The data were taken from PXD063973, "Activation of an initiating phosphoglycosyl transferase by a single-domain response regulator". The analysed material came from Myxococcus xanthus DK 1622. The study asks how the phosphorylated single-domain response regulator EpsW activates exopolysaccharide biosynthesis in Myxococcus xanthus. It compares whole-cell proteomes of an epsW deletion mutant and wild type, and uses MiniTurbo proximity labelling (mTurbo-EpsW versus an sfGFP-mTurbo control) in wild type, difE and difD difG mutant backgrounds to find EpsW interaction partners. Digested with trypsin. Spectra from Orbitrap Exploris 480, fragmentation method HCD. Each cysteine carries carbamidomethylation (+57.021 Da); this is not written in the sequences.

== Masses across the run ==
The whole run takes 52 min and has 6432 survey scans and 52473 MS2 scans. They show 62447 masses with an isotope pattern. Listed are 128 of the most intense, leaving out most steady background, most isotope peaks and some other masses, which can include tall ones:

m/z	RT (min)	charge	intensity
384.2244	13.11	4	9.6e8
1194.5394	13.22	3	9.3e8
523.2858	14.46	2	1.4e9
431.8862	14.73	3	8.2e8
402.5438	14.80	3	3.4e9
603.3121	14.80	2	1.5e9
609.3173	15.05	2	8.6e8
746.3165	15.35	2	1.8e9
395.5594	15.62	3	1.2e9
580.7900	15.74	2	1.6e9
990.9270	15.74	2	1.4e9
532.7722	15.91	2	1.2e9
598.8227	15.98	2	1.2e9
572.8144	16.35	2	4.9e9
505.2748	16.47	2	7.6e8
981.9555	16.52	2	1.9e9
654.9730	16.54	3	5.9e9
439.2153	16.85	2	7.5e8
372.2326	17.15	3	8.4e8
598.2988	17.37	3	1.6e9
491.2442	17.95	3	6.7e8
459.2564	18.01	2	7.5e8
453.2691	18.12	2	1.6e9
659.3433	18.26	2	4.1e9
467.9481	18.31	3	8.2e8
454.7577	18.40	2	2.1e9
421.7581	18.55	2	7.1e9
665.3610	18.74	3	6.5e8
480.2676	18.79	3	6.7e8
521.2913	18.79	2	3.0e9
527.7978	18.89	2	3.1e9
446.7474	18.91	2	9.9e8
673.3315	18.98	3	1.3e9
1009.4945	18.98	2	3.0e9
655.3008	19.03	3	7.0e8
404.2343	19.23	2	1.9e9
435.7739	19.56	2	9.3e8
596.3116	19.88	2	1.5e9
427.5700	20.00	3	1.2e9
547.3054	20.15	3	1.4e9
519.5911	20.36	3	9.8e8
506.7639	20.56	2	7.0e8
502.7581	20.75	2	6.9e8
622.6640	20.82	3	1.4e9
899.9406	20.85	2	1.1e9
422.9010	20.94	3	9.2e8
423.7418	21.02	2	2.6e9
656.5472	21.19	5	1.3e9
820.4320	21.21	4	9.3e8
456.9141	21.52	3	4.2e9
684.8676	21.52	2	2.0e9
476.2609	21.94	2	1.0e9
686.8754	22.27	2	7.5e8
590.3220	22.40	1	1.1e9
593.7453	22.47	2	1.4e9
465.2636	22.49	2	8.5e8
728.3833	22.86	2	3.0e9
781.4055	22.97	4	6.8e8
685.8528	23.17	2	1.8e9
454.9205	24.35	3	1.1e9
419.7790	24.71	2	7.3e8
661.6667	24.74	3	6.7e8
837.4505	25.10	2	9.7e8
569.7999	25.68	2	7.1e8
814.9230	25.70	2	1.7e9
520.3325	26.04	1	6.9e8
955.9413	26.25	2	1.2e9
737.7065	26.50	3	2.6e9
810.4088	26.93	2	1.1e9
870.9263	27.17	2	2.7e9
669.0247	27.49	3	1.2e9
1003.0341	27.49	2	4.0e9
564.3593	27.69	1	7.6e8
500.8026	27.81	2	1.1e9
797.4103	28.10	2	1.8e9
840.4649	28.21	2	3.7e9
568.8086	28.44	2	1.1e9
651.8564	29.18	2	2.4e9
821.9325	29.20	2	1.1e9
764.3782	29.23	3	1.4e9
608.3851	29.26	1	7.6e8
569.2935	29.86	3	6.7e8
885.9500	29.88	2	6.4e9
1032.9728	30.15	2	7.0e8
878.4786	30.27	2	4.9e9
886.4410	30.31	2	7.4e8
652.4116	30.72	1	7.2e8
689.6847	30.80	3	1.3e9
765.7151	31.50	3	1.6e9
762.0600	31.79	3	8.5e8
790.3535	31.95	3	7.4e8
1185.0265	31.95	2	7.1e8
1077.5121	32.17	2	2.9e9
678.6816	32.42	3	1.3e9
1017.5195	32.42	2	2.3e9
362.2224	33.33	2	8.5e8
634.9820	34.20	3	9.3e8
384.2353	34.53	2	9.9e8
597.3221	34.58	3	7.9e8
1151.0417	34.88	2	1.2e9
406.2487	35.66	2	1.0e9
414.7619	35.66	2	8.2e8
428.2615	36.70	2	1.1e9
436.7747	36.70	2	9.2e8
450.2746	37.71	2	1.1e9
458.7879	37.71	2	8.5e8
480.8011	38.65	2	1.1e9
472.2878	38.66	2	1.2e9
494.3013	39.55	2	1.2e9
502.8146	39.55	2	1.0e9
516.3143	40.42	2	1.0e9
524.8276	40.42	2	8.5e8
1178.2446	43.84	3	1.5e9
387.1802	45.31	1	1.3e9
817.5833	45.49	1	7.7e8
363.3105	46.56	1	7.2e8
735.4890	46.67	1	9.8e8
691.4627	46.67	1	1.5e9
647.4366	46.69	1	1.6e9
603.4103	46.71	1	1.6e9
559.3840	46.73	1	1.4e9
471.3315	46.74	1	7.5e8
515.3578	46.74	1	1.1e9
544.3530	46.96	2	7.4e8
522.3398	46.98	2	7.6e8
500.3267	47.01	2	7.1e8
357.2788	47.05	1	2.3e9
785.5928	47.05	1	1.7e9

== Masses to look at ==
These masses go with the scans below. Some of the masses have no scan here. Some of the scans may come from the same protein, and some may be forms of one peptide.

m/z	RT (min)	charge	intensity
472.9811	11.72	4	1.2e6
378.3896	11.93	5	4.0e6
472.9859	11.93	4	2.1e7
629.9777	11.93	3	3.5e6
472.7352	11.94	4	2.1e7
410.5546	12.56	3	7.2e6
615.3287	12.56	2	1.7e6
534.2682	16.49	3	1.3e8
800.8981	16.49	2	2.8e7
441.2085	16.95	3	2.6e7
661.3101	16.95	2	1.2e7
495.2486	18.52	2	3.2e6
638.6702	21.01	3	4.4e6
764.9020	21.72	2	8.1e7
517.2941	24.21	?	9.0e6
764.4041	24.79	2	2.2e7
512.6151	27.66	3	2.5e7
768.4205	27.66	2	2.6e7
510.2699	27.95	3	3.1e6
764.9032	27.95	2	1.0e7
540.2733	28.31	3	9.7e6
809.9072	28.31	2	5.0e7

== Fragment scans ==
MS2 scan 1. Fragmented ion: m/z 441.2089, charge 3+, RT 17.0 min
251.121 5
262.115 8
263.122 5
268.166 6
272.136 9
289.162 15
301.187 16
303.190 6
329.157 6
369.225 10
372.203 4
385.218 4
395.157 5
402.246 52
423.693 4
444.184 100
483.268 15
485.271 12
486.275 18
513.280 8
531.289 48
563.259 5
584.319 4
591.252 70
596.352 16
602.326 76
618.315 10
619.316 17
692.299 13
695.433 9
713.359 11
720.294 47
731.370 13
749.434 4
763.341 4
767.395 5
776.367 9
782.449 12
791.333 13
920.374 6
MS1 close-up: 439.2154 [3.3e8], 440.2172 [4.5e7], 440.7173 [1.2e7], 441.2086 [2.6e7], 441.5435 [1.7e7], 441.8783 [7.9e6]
Assignment: RGDDFEAELNR
Match confidence: confident
Identified fragments: 289.162 [y2], 402.246 [y3], 531.289 [y4], 602.326 [y5], 731.370 [y6], 329.157 [b3], 444.184 [b4], 591.252 [b5], 720.294 [b6], 791.333 [b7], 920.374 [b8], 272.136 [y2-NH3], 385.218 [y3-NH3], 513.280 [y4-H2O], 584.319 [y5-H2O], 713.359 [y6-H2O], 563.259 [a5], 692.299 [a6], 763.341 [a7]
Likely also present: VSVINPPR [z=2] - 369.225 [y3], 483.268 [y4], 596.352 [y5], 782.449 [y7]

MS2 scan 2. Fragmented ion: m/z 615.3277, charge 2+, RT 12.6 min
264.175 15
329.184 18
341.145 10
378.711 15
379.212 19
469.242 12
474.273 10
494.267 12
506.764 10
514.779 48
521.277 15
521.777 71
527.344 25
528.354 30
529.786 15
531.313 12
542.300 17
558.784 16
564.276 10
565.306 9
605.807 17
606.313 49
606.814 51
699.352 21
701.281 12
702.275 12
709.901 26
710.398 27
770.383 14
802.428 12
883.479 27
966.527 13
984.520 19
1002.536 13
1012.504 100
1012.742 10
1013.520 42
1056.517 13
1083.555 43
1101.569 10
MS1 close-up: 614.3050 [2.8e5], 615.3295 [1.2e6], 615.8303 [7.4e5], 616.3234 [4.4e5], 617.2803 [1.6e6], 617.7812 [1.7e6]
Assignment: LNAERDALEAK
Match confidence: confident
Identified fragments: 531.313 [y5], 802.428 [y7], 1002.536 [y9], 558.784 [y10++], 699.352 [b6], 770.383 [b7], 883.479 [b8], 1012.504 [b9], 506.764 [b9++], 1083.555 [b10], 329.184 [y3-H2O], 984.520 [y9-H2O], 606.313 [precursor-H2O++], 606.814 [precursor-NH3++]

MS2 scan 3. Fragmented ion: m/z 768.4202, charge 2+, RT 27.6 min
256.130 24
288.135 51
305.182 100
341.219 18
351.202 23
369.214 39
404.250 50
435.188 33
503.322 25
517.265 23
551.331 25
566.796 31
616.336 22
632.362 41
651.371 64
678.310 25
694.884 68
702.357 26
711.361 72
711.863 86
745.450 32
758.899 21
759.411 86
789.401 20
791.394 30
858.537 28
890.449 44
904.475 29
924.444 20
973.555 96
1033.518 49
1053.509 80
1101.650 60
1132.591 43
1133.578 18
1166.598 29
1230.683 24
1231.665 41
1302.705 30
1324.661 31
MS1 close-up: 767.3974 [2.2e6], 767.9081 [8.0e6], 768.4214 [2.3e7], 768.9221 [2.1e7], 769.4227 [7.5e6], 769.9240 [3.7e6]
Assignment: FSAEKDLIEVVASK
Match confidence: confident
Identified fragments: 305.182 [y3], 404.250 [y4], 503.322 [y5], 632.362 [y6], 745.450 [y7], 858.537 [y8], 973.555 [y9], 1101.650 [y10], 551.331 [y10++], 1230.683 [y11], 651.371 [y12++], 694.884 [y13++], 435.188 [b4], 678.310 [b6], 791.394 [b7], 904.475 [b8], 1033.518 [b9], 517.265 [b9++], 1132.591 [b10], 566.796 [b10++], 1231.665 [b11], 616.336 [b11++], 1302.705 [b12], 288.135 [b3-H2O], 759.411 [precursor-H2O++]

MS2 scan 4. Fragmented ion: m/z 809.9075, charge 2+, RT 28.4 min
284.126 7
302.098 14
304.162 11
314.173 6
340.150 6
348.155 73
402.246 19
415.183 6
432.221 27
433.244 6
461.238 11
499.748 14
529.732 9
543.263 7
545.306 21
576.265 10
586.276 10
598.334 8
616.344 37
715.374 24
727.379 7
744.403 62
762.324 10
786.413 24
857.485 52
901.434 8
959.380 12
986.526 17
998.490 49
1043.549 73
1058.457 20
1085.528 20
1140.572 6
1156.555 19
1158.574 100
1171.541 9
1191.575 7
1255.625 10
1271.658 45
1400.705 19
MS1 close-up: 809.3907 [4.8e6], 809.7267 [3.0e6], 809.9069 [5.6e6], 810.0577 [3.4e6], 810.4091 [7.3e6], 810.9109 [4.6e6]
Assignment: FAELDGEIQALQER
Match confidence: confident
Identified fragments: 304.162 [y2], 432.221 [y3], 545.306 [y4], 616.344 [y5], 744.403 [y6], 857.485 [y7], 986.526 [y8], 1043.549 [y9], 1158.574 [y10], 1271.658 [y11], 1400.705 [y12], 348.155 [b3], 461.238 [b4], 576.265 [b5], 762.324 [b7], 598.334 [y5-H2O], 727.379 [y6-NH3], 1140.572 [y10-H2O], 433.244 [a4], 302.098 [int(DGE)], 314.173 [int(AEL)], 415.183 [int(ELDG)]

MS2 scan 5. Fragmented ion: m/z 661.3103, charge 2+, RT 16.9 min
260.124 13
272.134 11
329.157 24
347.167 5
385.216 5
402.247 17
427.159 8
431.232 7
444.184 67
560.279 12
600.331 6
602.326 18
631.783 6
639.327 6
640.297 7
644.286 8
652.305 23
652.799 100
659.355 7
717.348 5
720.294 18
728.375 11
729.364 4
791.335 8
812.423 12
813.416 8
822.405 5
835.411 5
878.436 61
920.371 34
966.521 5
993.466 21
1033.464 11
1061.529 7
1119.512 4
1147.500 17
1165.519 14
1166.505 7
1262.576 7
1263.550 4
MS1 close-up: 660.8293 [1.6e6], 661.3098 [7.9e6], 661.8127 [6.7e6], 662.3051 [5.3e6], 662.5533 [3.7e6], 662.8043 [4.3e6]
The same neutral mass as scan 1, in a different charge state and at about the same time. Shared peaks include scan 1's b3, b4, b6, b7, b8, y3 and y5.
Assignment: RGDDFEAELNR
Match confidence: confident
Identified fragments: 402.247 [y3], 602.326 [y5], 878.436 [y7], 993.466 [y8], 1165.519 [y10], 329.157 [b3], 444.184 [b4], 720.294 [b6], 791.335 [b7], 920.371 [b8], 1033.464 [b9], 1147.500 [b10], 272.134 [y2-NH3], 385.216 [y3-NH3], 427.159 [b4-NH3], 1119.512 [a10], 652.305 [precursor-H2O++], 652.799 [precursor-NH3++]

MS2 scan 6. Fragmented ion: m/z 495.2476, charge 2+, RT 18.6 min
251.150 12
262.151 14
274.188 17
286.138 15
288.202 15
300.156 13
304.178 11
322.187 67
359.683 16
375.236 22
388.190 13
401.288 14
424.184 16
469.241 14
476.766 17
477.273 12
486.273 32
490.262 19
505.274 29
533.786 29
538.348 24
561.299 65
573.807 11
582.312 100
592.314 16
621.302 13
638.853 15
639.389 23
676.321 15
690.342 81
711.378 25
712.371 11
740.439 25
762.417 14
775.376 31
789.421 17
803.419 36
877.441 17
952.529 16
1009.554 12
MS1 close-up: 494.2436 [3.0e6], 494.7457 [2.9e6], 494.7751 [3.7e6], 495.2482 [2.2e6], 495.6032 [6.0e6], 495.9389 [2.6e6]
Assignment: DALEADLSR
Match confidence: confident
Identified fragments: 262.151 [y2], 375.236 [y3], 490.262 [y4], 561.299 [y5], 690.342 [y6], 803.419 [y7], 300.156 [b3]

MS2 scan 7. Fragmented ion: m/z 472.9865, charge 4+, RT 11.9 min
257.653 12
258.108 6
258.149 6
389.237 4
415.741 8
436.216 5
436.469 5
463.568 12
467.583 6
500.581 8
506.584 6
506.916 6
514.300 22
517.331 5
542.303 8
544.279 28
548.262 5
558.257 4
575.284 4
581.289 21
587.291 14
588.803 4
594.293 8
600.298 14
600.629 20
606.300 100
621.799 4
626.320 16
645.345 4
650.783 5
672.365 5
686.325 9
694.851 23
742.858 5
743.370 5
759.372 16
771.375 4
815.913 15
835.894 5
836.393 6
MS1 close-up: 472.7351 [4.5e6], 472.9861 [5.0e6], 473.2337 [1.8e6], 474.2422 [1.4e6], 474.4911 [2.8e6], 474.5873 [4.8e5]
Assignment: AGELEHGRNEYDKLEK with an M+1 precursor
Match confidence: confident
Identified fragments: 389.237 [y3], 517.331 [y4], 626.320 [y10++], 694.851 [y11++], 463.568 [y11+++], 759.372 [y12++], 506.584 [y12+++], 815.913 [y13++], 544.279 [y13+++], 587.291 [y14+++], 606.300 [y15+++], 258.108 [b3], 588.803 [y9-H2O++], 506.916 [y12+++ isotope]

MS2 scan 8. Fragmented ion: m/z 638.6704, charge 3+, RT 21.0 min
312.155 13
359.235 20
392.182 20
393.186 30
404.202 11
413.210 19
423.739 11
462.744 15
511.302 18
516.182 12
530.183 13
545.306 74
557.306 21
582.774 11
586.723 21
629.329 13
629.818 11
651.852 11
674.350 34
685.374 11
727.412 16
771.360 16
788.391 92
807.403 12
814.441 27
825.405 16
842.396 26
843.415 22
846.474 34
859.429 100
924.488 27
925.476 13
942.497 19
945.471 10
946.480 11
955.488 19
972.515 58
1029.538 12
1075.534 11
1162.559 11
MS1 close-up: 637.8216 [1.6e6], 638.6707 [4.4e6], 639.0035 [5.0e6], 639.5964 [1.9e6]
Assignment: EQKLQDTVLANEGEIAR
Match confidence: fairly confident
Identified fragments: 545.306 [y5], 674.350 [y6], 788.391 [y7], 859.429 [y8], 972.515 [y9], 843.415 [b7], 942.497 [b8], 771.360 [y7-NH3], 842.396 [y8-NH3], 955.488 [y9-NH3], 825.405 [b7-H2O], 413.210 [b7-H2O++], 924.488 [b8-H2O], 925.476 [b8-NH3], 462.744 [b8-H2O++]

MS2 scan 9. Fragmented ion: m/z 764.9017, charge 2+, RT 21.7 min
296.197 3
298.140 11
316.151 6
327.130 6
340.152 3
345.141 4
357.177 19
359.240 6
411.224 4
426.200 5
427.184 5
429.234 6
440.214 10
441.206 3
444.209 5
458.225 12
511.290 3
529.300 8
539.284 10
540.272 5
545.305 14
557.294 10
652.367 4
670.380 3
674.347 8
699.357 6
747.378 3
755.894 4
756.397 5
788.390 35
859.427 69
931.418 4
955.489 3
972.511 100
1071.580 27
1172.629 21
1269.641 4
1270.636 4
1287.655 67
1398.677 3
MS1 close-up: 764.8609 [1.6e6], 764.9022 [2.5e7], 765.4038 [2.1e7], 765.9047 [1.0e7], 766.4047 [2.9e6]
Against scan 8, this peptide measures about 385.20 Da lighter. Recurring here: that scan's y5, y6, y7, y8 and y9. Moved by the same mass: scan 8's b7 to 458.225 (b4 here), b8 to 557.294 (b5 here).
Assignment: LQDTVLANEGEIAR
Match confidence: confident
Identified fragments: 359.240 [y3], 545.305 [y5], 674.347 [y6], 788.390 [y7], 859.427 [y8], 972.511 [y9], 1071.580 [y10], 1172.629 [y11], 1287.655 [y12], 357.177 [b3], 458.225 [b4], 557.294 [b5], 670.380 [b6], 955.489 [y9-NH3], 1269.641 [y12-H2O], 1270.636 [y12-NH3], 1398.677 [y13-NH3], 699.357 [y13-H2O++], 340.152 [b3-NH3], 440.214 [b4-H2O], 539.284 [b5-H2O], 540.272 [b5-NH3], 652.367 [b6-H2O], 529.300 [a5], 755.894 [precursor-H2O++], 298.140 [int(DTV-H2O)], 316.151 [int(DTV)], 327.130 [int(QDT-H2O)], 345.141 [int(QDT)], 429.234 [int(DTVL)], 444.209 [int(QDTV)], 756.397 [precursor-H2O++ isotope]

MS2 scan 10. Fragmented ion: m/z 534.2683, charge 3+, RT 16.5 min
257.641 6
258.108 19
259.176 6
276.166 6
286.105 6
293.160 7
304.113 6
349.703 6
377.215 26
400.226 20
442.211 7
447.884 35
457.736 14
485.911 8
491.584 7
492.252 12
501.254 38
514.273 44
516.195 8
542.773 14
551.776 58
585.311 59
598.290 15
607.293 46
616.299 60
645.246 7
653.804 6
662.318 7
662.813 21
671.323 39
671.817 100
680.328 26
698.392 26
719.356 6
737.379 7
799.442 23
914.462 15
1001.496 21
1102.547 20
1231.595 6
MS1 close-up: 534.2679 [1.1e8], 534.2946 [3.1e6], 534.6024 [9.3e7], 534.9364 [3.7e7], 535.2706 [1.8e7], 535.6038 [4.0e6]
Assignment: GALQETSDTLAHTTR
Match confidence: confident
Identified fragments: 276.166 [y2], 377.215 [y3], 514.273 [y4], 257.641 [y4++], 585.311 [y5], 293.160 [y5++], 698.392 [y6], 349.703 [y6++], 799.442 [y7], 400.226 [y7++], 914.462 [y8], 457.736 [y8++], 1001.496 [y9], 501.254 [y9++], 1102.547 [y10], 551.776 [y10++], 1231.595 [y11], 616.299 [y11++], 680.328 [y12++], 491.584 [y13+++], 492.252 [y9-H2O++], 542.773 [y10-H2O++], 607.293 [y11-H2O++], 671.323 [y12-H2O++], 671.817 [y12-NH3++], 258.108 [int(QE)], 286.105 [int(TSD-H2O)], 304.113 [int(TSD)]

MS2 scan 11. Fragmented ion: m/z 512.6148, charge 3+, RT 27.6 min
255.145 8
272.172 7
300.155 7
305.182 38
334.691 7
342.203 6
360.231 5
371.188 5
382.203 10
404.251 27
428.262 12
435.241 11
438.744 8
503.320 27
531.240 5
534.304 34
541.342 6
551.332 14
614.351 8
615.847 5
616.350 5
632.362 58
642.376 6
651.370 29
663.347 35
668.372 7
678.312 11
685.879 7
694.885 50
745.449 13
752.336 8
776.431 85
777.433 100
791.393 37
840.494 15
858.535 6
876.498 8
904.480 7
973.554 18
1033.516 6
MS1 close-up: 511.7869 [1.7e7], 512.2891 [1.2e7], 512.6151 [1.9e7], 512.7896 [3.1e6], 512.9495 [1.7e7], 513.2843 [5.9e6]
Same neutral mass as scan 3, in a different charge state and at about the same time. Shared peaks include scan 3's y5, y6, y7, y8, y9, y10++, y12++ and y13++.
Assignment: FSAEKDLIEVVASK
Match confidence: confident
Identified fragments: 305.182 [y3], 404.251 [y4], 503.320 [y5], 632.362 [y6], 745.449 [y7], 858.535 [y8], 973.554 [y9], 551.332 [y10++], 615.847 [y11++], 651.370 [y12++], 694.885 [y13++], 678.312 [b6], 791.393 [b7], 904.480 [b8], 1033.516 [b9], 614.351 [y6-H2O], 685.879 [y13-H2O++], 342.203 [int(DLI)], 616.350 [y11++ isotope]
Likely also present: FVLEVYPR [z=2] - 272.172 [y2], 360.231 [b3], 534.304 [y4], 663.347 [y5], 776.431 [y6]

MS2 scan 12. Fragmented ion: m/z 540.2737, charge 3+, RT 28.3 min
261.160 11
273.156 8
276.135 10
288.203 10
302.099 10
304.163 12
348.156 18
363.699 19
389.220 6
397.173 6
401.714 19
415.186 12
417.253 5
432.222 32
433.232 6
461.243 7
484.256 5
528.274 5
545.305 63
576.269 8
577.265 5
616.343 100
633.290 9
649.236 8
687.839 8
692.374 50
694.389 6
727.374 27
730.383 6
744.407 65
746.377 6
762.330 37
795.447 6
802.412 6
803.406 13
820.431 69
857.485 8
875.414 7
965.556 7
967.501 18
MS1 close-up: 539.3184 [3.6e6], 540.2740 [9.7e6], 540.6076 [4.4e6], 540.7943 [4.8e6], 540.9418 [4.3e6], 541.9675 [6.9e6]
Same neutral mass as scan 4, at another charge and at about the same time. Shared peaks include that scan's b5, b7, y2, y3, y4, y5, y6 and y7.
Assignment: FAELDGEIQALQER
Match confidence: confident
Identified fragments: 304.163 [y2], 432.222 [y3], 545.305 [y4], 273.156 [y4++], 616.343 [y5], 744.407 [y6], 857.485 [y7], 348.156 [b3], 461.243 [b4], 576.269 [b5], 633.290 [b6], 762.330 [b7], 875.414 [b8], 528.274 [y4-NH3], 727.374 [y6-NH3], 363.699 [y6-H2O++], 302.099 [int(DGE)], 415.186 [int(ELDG)]
Likely also present: LFQFQELR [z=2] - 261.160 [b2], 288.203 [y2], 389.220 [b3], 692.374 [y5], 820.431 [y6], 967.501 [y7]

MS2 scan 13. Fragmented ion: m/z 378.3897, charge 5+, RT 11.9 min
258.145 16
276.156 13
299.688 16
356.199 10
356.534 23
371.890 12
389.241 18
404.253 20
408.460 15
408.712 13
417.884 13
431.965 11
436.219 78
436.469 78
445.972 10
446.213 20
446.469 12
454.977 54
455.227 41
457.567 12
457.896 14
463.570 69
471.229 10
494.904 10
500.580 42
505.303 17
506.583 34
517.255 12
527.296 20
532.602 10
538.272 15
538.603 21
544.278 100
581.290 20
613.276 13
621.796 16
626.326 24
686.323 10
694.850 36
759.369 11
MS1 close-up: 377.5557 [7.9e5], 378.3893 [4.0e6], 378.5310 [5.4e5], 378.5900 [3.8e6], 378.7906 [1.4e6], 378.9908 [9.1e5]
Assignment: AGELEHGRNEYDKLEK
Match confidence: fairly confident
Identified fragments: 276.156 [y2], 389.241 [y3], 626.326 [y10++], 417.884 [y10+++], 694.850 [y11++], 463.570 [y11+++], 759.369 [y12++], 506.583 [y12+++], 544.278 [y13+++], 258.145 [y2-H2O]

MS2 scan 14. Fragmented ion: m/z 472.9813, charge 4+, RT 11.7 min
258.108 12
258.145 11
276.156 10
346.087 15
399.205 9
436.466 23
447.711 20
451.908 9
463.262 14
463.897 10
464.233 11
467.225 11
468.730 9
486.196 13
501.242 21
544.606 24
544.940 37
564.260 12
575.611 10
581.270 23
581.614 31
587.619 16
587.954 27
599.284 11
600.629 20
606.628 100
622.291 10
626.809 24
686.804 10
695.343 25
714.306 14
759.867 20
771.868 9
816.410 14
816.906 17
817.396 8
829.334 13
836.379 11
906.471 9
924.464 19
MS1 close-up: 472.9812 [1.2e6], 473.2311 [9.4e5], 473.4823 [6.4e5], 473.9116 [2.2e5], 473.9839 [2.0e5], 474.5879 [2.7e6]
Against scan 13, this peptide measures about 0.98 Da heavier. The peaks in common include that scan's y2. Shifted by that mass, divided by the ion's charge: that scan's y10++ to 626.809, y11++ to 695.343, y11+++ to 463.897, y12++ to 759.867, y13+++ to 544.606.
Assignment: AGELEHGRN(+0.98)EYDKLEK
Match confidence: fairly confident
Identified fragments: 276.156 [y2], 924.464 [y7], 399.205 [y9+++], 626.809 [y10++], 695.343 [y11++], 463.897 [y11+++], 759.867 [y12++], 816.410 [y13++], 544.606 [y13+++], 587.619 [y14+++], 606.628 [y15+++], 258.108 [b3], 686.804 [b12++], 581.614 [b15+++], 258.145 [y2-H2O], 906.471 [y7-H2O], 468.730 [precursor-NH3++++], 464.233 [y11+++ isotope], 544.940 [y13+++ isotope], 587.954 [y14+++ isotope], 816.906 [y13++ isotope]

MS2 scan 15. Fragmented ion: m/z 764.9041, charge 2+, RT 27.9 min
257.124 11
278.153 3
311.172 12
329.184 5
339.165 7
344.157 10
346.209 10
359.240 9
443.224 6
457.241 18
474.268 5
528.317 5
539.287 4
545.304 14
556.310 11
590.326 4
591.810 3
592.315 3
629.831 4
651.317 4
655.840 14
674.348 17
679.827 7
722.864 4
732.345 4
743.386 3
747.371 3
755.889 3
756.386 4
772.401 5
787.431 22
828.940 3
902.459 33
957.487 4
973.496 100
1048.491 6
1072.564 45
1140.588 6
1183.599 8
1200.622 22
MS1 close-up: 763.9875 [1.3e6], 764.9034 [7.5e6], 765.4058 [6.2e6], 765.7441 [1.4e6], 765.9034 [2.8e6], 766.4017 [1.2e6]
Assignment: LSQQVADLEADLAR
Match confidence: confident
Identified fragments: 359.240 [y3], 474.268 [y4], 545.304 [y5], 674.348 [y6], 787.431 [y7], 902.459 [y8], 973.496 [y9], 1072.564 [y10], 1200.622 [y11], 329.184 [b3], 457.241 [b4], 556.310 [b5], 443.224 [y8-NH3++], 1183.599 [y11-NH3], 591.810 [y11-H2O++], 655.840 [y12-H2O++], 311.172 [b3-H2O], 539.287 [b5-NH3], 528.317 [a5], 756.386 [precursor-NH3++], 257.124 [int(QQ)], 344.157 [int(SQQ)], 592.315 [y11-H2O++ isotope]

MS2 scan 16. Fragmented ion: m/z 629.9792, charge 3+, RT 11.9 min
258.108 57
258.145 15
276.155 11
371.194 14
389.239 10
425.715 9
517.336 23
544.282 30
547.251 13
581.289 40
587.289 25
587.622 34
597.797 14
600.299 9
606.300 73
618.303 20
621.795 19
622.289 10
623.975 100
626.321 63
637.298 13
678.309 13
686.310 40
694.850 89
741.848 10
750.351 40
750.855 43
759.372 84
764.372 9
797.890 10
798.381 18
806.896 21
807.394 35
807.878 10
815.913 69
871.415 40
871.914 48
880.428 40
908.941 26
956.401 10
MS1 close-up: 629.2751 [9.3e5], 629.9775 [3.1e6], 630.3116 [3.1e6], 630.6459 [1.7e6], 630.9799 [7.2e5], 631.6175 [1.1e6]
Same neutral mass as scan 13, in a different charge state and at about the same time. Recurring here: that scan's y2, y3, y10++, y11++, y12++ and y13+++.
Assignment: AGELEHGRNEYDKLEK
Match confidence: confident
Identified fragments: 276.155 [y2], 389.239 [y3], 517.336 [y4], 626.321 [y10++], 694.850 [y11++], 759.372 [y12++], 815.913 [y13++], 544.282 [y13+++], 880.428 [y14++], 587.289 [y14+++], 908.941 [y15++], 606.300 [y15+++], 258.108 [b3], 371.194 [b4], 637.298 [b6], 425.715 [b8++], 547.251 [b10++], 686.310 [b12++], 750.351 [b13++], 806.896 [b14++], 871.415 [b15++], 258.145 [y2-H2O], 750.855 [y12-NH3++], 807.394 [y13-NH3++], 871.914 [y14-NH3++], 741.848 [b13-NH3++], 797.890 [b14-H2O++], 798.381 [b14-NH3++], 623.975 [precursor-H2O+++], 587.622 [y14+++ isotope]

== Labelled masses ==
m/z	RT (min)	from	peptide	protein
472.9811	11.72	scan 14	AGELEHGRN(+0.98)EYDKLEK	aglZ
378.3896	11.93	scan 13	AGELEHGRNEYDKLEK	aglZ
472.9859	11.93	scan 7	AGELEHGRNEYDKLEK with an M+1 precursor	aglZ
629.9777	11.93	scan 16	AGELEHGRNEYDKLEK	aglZ
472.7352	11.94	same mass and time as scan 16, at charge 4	AGELEHGRNEYDKLEK	aglZ
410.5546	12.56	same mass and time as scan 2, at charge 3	LNAERDALEAK	aglZ
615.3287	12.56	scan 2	LNAERDALEAK	aglZ
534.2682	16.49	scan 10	GALQETSDTLAHTTR	aglZ
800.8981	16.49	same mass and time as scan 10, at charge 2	GALQETSDTLAHTTR	aglZ
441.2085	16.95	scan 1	RGDDFEAELNR	aglZ
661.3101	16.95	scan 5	RGDDFEAELNR	aglZ
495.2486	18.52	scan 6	DALEADLSR	aglZ
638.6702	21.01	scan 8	EQKLQDTVLANEGEIAR	aglZ
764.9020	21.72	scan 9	LQDTVLANEGEIAR	aglZ
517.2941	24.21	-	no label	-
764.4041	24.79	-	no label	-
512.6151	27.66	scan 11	FSAEKDLIEVVASK	aglZ
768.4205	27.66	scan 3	FSAEKDLIEVVASK	aglZ
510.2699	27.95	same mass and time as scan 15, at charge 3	LSQQVADLEADLAR	aglZ
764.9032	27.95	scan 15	LSQQVADLEADLAR	aglZ
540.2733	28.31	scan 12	FAELDGEIQALQER	aglZ
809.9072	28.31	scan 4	FAELDGEIQALQER	aglZ

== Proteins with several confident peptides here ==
- Scans 1, 2, 3, 4, 5, 6, 7, 8, 9, 10, 11, 12, 13, 14, 15 and 16: 10 peptides of Adventurous-gliding motility protein Z (aglZ, Q1D823). These scans cover residues 298-311, 333-348, 361-377, 381-391, 400-413, 449-473, 586-594 and 808-822 of its 1395 residues.